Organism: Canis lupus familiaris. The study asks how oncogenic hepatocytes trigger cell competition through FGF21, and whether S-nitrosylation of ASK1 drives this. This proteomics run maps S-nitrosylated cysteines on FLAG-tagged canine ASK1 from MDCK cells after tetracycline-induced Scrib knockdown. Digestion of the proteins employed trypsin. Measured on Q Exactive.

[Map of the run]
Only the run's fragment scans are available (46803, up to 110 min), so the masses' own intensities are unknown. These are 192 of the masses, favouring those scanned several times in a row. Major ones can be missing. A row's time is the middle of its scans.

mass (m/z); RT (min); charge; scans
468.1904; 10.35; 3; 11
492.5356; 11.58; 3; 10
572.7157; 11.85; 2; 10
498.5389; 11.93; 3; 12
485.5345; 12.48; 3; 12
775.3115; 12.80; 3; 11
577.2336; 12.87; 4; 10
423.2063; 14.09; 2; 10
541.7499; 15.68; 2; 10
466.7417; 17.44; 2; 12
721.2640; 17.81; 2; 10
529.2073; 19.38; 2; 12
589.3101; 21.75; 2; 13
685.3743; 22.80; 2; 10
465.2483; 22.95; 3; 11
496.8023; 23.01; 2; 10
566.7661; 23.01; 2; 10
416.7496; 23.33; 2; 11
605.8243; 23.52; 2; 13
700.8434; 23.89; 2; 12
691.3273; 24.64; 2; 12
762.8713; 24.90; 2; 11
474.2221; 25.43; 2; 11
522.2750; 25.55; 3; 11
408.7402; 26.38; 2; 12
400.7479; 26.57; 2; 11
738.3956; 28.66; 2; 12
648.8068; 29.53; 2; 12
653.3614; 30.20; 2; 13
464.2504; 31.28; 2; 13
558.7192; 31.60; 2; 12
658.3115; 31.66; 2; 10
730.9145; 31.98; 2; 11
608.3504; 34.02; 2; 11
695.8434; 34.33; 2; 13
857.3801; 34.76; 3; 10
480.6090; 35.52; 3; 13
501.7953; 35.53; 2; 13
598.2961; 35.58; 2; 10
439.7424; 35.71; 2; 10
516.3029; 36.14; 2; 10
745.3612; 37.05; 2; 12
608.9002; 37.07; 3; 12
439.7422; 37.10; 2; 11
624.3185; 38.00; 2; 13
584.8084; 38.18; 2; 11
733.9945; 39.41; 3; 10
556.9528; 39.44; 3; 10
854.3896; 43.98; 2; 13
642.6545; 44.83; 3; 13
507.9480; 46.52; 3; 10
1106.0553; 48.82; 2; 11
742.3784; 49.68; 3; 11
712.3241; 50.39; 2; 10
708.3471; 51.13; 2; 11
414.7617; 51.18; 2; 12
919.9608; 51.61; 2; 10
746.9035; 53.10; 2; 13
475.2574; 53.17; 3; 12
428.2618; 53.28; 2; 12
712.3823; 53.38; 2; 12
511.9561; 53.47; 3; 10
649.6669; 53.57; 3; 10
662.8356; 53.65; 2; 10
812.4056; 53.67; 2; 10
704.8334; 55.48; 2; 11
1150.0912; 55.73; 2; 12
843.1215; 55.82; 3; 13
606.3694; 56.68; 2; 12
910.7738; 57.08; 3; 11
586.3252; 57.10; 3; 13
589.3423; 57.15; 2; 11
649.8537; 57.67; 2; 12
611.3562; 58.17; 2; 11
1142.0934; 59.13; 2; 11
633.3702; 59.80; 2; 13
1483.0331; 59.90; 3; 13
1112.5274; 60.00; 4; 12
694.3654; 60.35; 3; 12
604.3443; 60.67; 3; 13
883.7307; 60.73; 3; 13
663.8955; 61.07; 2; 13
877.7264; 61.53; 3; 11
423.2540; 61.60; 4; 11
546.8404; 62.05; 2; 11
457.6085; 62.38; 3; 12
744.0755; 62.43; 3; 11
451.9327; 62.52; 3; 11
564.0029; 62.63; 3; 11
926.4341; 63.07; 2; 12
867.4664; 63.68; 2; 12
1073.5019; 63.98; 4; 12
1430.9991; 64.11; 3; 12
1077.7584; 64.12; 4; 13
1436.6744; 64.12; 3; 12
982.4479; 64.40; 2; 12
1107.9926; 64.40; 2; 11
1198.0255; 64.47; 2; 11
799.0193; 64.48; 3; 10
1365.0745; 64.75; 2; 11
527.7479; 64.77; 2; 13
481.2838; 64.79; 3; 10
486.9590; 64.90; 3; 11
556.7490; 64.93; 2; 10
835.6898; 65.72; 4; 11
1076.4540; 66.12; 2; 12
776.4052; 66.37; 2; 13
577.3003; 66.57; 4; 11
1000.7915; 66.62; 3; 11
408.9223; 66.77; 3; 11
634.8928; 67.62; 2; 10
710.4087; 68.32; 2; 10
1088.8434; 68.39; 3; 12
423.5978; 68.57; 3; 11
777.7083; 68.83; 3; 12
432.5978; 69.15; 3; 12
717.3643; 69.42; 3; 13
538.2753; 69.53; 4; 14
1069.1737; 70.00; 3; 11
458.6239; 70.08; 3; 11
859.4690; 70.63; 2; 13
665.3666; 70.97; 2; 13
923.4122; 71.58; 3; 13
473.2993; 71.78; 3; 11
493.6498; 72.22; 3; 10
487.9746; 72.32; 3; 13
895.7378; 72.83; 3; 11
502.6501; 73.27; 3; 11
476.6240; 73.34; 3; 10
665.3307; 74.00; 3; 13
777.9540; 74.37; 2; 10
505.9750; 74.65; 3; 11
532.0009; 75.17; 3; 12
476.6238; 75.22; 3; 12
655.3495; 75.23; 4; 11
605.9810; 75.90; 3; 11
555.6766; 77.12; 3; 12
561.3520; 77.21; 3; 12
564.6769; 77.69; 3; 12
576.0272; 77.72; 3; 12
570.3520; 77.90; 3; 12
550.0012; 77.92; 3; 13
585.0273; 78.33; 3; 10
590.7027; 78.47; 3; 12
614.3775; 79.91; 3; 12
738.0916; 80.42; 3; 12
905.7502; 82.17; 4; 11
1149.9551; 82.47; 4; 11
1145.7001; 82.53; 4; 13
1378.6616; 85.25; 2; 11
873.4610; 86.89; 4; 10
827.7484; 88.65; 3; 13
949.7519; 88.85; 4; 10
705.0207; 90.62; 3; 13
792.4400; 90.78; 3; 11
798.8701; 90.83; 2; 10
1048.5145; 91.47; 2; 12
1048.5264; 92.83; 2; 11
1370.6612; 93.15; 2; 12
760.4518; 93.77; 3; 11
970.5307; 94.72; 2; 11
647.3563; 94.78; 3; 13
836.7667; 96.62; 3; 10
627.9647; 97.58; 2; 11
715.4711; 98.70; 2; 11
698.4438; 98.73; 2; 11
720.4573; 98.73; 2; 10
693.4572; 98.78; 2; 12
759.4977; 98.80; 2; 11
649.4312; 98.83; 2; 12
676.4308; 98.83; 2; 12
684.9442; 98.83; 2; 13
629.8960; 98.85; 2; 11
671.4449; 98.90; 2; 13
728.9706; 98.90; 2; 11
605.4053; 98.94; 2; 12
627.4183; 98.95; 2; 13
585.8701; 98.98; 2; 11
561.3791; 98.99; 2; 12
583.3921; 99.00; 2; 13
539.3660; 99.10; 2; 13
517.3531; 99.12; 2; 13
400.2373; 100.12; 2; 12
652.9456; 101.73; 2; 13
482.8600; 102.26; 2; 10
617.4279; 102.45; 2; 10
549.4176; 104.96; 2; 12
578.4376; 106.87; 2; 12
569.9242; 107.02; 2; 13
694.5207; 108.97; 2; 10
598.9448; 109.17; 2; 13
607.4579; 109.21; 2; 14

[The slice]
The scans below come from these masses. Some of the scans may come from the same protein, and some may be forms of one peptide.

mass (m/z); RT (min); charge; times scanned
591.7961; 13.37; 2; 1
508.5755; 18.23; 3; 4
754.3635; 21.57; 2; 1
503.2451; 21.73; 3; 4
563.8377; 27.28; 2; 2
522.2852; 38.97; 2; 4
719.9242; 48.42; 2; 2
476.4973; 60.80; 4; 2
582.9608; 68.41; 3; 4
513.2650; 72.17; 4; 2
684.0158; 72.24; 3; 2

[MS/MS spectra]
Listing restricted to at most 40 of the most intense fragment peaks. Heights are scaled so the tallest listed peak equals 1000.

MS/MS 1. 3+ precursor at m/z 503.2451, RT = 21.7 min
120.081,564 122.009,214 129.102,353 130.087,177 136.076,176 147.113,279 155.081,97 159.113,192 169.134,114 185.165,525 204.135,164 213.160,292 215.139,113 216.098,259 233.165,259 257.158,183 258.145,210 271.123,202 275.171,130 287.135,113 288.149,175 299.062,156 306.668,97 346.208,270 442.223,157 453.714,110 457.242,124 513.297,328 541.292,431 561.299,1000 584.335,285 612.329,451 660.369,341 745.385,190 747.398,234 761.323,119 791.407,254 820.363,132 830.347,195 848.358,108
Best candidate: MRPGVAC[+45.9877]SVSQAQK (fairly high)
Fragment annotation:
129.102	y1-H2O
130.087	y1-NH3
147.113	y1
155.081	internal PG
216.098	internal SQ
258.145	y2-NH3
271.123	b2-NH3
275.171	y2
287.135	internal SQA
288.149	b2
306.668	b6^2+
346.208	y3
442.223	b4
457.242	y4-NH3
513.297	a5
541.292	b5
561.299	y5
584.335	a6
612.329	b6
660.369	y6
747.398	y7
761.323	b7
820.363	a8
830.347	b8-H2O
848.358	b8

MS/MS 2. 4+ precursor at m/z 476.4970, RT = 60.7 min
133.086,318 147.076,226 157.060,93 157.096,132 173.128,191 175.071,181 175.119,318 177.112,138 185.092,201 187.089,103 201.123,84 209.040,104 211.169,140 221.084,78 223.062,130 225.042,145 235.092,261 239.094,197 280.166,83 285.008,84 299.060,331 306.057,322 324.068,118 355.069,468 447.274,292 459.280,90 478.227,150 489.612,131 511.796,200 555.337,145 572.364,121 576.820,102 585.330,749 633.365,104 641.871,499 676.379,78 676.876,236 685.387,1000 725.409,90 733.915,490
Best candidate: SSC[+45.9877]LPSIFEAHIAGLRR (fairly high)
Fragment annotation:
147.076	a2
157.060	b2-H2O
157.096	internal PS-CO
173.128	internal SI-CO
175.071	b2
175.119	y1
185.092	internal PS
201.123	internal SI
306.057	b3-H2O
324.068	b3
447.274	y8^2+
489.612	y13^3+
511.796	y9^2+
555.337	y5-NH3
572.364	y5
576.820	y10-NH3^2+
585.330	y10^2+
633.365	y11-NH3^2+
641.871	y11^2+
676.379	y12-H2O^2+
676.876	y12-NH3^2+
685.387	y12^2+
733.915	y13^2+

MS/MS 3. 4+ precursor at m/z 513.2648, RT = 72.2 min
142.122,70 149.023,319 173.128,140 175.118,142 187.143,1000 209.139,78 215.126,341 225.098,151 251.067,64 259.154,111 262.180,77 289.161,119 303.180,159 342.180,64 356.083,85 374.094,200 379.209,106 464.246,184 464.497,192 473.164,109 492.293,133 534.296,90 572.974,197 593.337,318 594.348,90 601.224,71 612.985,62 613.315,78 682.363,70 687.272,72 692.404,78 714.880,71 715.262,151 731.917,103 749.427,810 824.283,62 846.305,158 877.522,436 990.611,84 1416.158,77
Best candidate: TIC[+45.9877]SHVQNMIKGVTLGFR (fairly high)
Fragment annotation:
175.118	y1
187.143	a2
225.098	internal SH
356.083	internal C[+45.9877]SH-H2O
374.094	internal C[+45.9877]SH
379.209	y3
473.164	internal C[+45.9877]SHV
492.293	y4
593.337	y5
692.404	y6
731.917	y13^2+
749.427	y7
877.522	y8
990.611	y9

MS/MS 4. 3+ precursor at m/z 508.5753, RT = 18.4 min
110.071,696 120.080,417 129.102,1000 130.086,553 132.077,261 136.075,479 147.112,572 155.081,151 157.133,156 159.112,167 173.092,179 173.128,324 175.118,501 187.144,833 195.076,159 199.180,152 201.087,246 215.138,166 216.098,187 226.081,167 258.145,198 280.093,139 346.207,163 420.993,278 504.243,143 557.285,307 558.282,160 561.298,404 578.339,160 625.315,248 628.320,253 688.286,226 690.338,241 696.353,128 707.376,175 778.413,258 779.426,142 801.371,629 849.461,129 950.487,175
Relative to scan 1, this peptide measures about 15.99 Da heavier. Recurring here: scan 1's y1, y3 and y5. Shifted by that mass: that scan's b5 to 557.285, b6 to 628.320.
Best candidate: M[+15.9949]RPGVAC[+45.9877]SVSQAQK (fairly high)
Fragment annotation:
129.102	y1-H2O
130.086	y1-NH3
147.112	y1
258.145	y2-NH3
346.207	y3
557.285	b5
561.298	y5
628.320	b6

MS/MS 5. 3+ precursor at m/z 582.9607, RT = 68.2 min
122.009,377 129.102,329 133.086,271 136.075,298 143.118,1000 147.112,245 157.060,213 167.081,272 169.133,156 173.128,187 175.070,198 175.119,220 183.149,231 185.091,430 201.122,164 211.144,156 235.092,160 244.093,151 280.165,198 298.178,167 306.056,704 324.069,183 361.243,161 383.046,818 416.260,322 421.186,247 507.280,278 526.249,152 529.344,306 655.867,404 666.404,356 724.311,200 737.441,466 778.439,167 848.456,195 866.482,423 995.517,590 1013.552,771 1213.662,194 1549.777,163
Relative to scan 2, this peptide measures about 156.10 Da lighter. The peaks in common include that scan's b2, b3 and y1. Moved by the same mass, divided by the ion's charge: scan 2's y5 to 416.260 (y4 here), y10^2+ to 507.280 (y9^2+ here), y13^2+ to 655.867 (y12^2+ here).
Best candidate: SSC[+45.9877]LPSIFEAHIAGLR (fairly high)
Fragment annotation:
157.060	b2-H2O
167.081	internal PS-H2O
173.128	internal SI-CO
175.070	b2
175.119	y1
183.149	internal LP-CO
185.091	internal PS
201.122	internal SI
211.144	internal LP
280.165	internal LPS-H2O
298.178	internal LPS
306.056	b3-H2O
324.069	b3
416.260	y4
507.280	y9^2+
529.344	y5
655.867	y12^2+
666.404	y6
737.441	y7
866.482	y8
1013.552	y9
1213.662	y11

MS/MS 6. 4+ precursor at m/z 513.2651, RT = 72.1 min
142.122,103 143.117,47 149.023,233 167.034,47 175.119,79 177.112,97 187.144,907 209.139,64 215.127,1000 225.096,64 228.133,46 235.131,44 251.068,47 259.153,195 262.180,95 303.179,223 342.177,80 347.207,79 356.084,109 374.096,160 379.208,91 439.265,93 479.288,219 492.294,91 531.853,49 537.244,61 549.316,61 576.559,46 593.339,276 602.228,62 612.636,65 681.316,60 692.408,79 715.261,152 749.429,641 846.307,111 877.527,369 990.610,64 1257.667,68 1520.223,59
The same precursor as scan 3 and at about the same time. Recurring here: scan 3's y1, y3, y4, y5, y6, y7, y8 and y9.
Best candidate: TIC[+45.9877]SHVQNMIKGVTLGFR (fairly high)
Fragment annotation:
175.119	y1
187.144	a2
225.096	internal SH
228.133	internal VQ
342.177	internal VQN
356.084	internal C[+45.9877]SH-H2O
374.096	internal C[+45.9877]SH
379.208	y3
439.265	y8^2+
492.294	y4
593.339	y5
612.636	y16^3+
692.408	y6
749.429	y7
877.527	y8
990.610	y9

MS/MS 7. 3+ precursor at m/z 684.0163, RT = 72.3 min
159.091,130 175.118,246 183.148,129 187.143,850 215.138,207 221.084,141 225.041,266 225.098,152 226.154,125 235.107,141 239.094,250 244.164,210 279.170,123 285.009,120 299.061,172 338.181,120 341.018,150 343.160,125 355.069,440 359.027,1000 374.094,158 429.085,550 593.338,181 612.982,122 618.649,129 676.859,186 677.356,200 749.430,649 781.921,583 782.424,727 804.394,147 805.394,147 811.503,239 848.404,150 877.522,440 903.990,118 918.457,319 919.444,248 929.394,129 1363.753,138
Same neutral mass as scan 3, at another charge and at about the same time. Shared peaks include that scan's y1, y5, y7 and y8.
Best candidate: TIC[+45.9877]SHVQNMIKGVTLGFR (fairly high)
Fragment annotation:
175.118	y1
187.143	a2
215.138	b2
374.094	internal C[+45.9877]SH
593.338	y5
749.430	y7
877.522	y8
918.457	y16^2+
929.394	b8
1363.753	y12

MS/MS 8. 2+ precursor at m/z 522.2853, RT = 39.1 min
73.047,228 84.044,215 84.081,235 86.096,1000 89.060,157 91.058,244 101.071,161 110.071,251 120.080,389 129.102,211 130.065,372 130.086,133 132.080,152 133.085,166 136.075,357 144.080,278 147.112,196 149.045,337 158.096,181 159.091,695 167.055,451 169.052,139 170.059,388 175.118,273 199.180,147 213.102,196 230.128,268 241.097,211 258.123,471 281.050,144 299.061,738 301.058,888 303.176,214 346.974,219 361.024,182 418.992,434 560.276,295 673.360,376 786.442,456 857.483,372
Best candidate: WALLQEQR (high)
Fragment annotation:
84.044	immonium E-H2O
86.096	immonium L/I
101.071	immonium Q
159.091	immonium W
175.118	y1
230.128	a2
258.123	b2
303.176	y2
560.276	y4
673.360	y5
786.442	y6
857.483	y7

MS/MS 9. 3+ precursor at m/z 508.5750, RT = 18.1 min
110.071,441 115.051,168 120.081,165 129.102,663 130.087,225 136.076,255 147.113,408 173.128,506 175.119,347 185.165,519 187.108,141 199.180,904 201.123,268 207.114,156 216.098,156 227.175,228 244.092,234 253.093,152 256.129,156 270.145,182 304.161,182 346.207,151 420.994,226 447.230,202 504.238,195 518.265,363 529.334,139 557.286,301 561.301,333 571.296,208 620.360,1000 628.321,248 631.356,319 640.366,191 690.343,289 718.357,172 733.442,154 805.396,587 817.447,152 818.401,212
The same precursor as scan 4 and at about the same time. Recurring here: that scan's b5, b6, y1, y3 and y5.
Best candidate: M[+15.9949]RPGVAC[+45.9877]SVSQAQK (fairly high)
Fragment annotation:
129.102	y1-H2O
130.087	y1-NH3
147.113	y1
270.145	b5-H2O^2+
346.207	y3
557.286	b5
561.301	y5
628.321	b6

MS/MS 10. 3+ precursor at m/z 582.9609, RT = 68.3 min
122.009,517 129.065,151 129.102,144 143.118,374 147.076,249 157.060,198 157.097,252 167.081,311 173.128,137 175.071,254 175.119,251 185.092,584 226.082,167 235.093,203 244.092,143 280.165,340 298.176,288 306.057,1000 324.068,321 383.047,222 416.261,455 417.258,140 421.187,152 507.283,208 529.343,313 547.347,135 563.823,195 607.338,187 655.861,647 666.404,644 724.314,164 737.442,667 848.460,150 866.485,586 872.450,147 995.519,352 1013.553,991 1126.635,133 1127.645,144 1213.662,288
Same precursor as scan 5 and at about the same time. Recurring here: scan 5's y5, y6, y7, y8, y9, y9^2+, y11 and y12^2+.
Best candidate: SSC[+45.9877]LPSIFEAHIAGLR (fairly high)
Fragment annotation:
129.065	internal AG
147.076	a2
157.060	b2-H2O
157.097	internal PS-CO
167.081	internal PS-H2O
175.071	b2
175.119	y1
185.092	internal PS
280.165	internal LPS-H2O
298.176	internal LPS
306.057	b3-H2O
324.068	b3
416.261	y4
507.283	y9^2+
529.343	y5
563.823	y10^2+
607.338	y11^2+
655.861	y12^2+
666.404	y6
737.442	y7
866.485	y8
1013.553	y9
1126.635	y10
1127.645	y10 M+1
1213.662	y11

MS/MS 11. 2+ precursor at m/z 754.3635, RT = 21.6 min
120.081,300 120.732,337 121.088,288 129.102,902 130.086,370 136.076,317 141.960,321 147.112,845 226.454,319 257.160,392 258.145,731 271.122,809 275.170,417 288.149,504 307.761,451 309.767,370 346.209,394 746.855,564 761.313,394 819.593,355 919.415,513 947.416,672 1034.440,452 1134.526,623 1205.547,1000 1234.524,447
Same neutral mass as scan 1, at another charge and at about the same time. The peaks in common include that scan's b2, b7, y1, y2 and y3.
Best candidate: MRPGVAC[+45.9877]SVSQAQK (fairly high)
Fragment annotation:
129.102	y1-H2O
130.086	y1-NH3
147.112	y1
257.160	y2-H2O
258.145	y2-NH3
271.122	b2-NH3
275.170	y2
288.149	b2
346.209	y3
761.313	b7
947.416	b9
1034.440	b10

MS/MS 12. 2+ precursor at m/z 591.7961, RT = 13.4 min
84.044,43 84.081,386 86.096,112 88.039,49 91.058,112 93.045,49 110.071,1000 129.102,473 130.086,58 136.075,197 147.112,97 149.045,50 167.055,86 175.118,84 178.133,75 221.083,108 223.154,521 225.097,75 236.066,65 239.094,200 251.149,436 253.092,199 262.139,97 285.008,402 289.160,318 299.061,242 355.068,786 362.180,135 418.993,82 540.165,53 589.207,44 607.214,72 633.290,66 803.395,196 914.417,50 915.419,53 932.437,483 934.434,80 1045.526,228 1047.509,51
Best candidate: HLEGLQTDGGR (high)
Fragment annotation:
84.044	immonium E-H2O
86.096	immonium L/I
88.039	immonium D
110.071	immonium H
175.118	y1
223.154	a2
251.149	b2
289.160	y3
362.180	b3-H2O
633.290	y6
803.395	y8
914.417	y9-H2O
915.419	y9-NH3
932.437	y9
1045.526	y10

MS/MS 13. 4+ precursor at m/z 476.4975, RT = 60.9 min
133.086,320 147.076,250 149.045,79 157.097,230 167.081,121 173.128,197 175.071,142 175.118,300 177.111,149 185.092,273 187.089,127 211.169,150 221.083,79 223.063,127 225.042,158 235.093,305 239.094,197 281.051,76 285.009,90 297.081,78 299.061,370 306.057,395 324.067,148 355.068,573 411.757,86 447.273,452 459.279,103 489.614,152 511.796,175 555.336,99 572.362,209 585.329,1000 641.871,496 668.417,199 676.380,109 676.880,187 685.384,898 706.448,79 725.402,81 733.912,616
The same precursor as scan 2 and at about the same time. Shared peaks include that scan's y5, y8^2+, y9^2+, y10^2+, y11^2+, y12^2+, y13^2+ and y13^3+.
Best candidate: SSC[+45.9877]LPSIFEAHIAGLRR (fairly high)
Fragment annotation:
147.076	a2
157.097	internal PS-CO
167.081	internal PS-H2O
175.071	b2
175.118	y1
185.092	internal PS
306.057	b3-H2O
324.067	b3
411.757	y7^2+
447.273	y8^2+
489.614	y13^3+
511.796	y9^2+
555.336	y5-NH3
572.362	y5
585.329	y10^2+
641.871	y11^2+
668.417	y6-NH3
676.380	y12-H2O^2+
676.880	y12-NH3^2+
685.384	y12^2+
725.402	y13-NH3^2+
733.912	y13^2+

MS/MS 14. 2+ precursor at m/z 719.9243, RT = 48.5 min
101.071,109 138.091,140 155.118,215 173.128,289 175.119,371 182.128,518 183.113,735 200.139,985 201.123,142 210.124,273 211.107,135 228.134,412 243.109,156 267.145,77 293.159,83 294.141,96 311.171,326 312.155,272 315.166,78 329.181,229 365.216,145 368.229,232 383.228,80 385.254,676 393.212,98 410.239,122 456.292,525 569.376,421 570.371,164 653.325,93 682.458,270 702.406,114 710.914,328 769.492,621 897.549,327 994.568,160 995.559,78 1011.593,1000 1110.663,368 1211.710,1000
Best candidate: QVTVNQSLLAPLR (high)
Fragment annotation:
101.071	a1
173.128	internal VT-CO
175.119	y1
183.113	internal VT-H2O
200.139	a2
201.123	internal VT
210.124	b2-H2O
211.107	b2-NH3
228.134	b2
243.109	internal NQ
311.171	b3-H2O
312.155	b3-NH3
315.166	internal TVN
329.181	b3
368.229	y3-NH3
385.254	y3
410.239	b4-H2O
456.292	y4
569.376	y5
653.325	b6-NH3
682.458	y6
710.914	precursor-H2O^2+
769.492	y7
897.549	y8
994.568	y9-NH3
1011.593	y9
1110.663	y10
1211.710	y11

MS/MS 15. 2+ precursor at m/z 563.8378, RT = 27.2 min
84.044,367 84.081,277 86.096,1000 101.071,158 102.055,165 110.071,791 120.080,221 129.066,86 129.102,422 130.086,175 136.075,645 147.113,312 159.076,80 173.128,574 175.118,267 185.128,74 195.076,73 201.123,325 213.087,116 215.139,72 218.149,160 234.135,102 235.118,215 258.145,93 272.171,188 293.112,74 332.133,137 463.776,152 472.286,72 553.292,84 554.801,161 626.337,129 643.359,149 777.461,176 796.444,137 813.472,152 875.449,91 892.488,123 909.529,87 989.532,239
Best candidate: SLLGLGASRPR (high)
Fragment annotation:
86.096	immonium L/I
173.128	a2
175.118	y1
201.123	b2
272.171	y2
463.776	y9^2+
626.337	y6-NH3
643.359	y6
796.444	y8-NH3
813.472	y8
909.529	y9-NH3

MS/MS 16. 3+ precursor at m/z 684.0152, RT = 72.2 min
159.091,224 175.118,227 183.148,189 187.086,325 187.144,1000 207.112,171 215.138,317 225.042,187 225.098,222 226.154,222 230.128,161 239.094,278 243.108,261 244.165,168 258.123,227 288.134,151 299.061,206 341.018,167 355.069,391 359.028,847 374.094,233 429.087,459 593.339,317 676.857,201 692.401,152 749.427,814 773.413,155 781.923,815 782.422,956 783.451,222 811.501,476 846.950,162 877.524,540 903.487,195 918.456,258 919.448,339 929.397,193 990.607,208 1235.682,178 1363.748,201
Same precursor as scan 7 and at about the same time. Recurring here: that scan's b2, b8, y1, y5, y7, y8, y12 and y16^2+.
Best candidate: TIC[+45.9877]SHVQNMIKGVTLGFR (fairly high)
Fragment annotation:
175.118	y1
187.144	a2
215.138	b2
374.094	internal C[+45.9877]SH
593.339	y5
692.401	y6
749.427	y7
877.524	y8
918.456	y16^2+
929.397	b8
990.607	y9
1235.682	y11
1363.748	y12

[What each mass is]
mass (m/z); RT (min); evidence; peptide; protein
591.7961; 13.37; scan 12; HLEGLQTDGGR; KRT86 (or a close relative)
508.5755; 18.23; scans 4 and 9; M[+15.9949]RPGVAC[+45.9877]SVSQAQK; RPL9
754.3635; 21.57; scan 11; MRPGVAC[+45.9877]SVSQAQK; RPL9
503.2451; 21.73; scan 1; MRPGVAC[+45.9877]SVSQAQK; RPL9
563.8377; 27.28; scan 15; SLLGLGASRPR; KRT86 (or a close relative)
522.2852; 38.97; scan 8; WALLQEQR; KRT86 (or a close relative)
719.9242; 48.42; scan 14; QVTVNQSLLAPLR; KRT86 (or a close relative)
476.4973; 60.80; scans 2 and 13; SSC[+45.9877]LPSIFEAHIAGLRR; KRT86 (or a close relative)
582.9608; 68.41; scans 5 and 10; SSC[+45.9877]LPSIFEAHIAGLR; KRT86 (or a close relative)
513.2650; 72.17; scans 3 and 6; TIC[+45.9877]SHVQNMIKGVTLGFR; RPL9
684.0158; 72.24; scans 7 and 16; TIC[+45.9877]SHVQNMIKGVTLGFR; RPL9

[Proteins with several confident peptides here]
- Scans 1, 3, 4, 6, 7, 9, 11 and 16: 2 peptides of Large ribosomal subunit protein uL6 (RPL9, A0A8C0MIW9). These scans cover residues 72-89 and 128-141 of its 192 residues.
- Scans 2, 5, 8, 10, 12, 13, 14 and 15: 6 peptides of Keratin, type II cytoskeletal 7 (KRT86, A0A8I3PV96). These scans cover residues 38-48, 65-77, 123-130 and 134-161 of its 558 residues.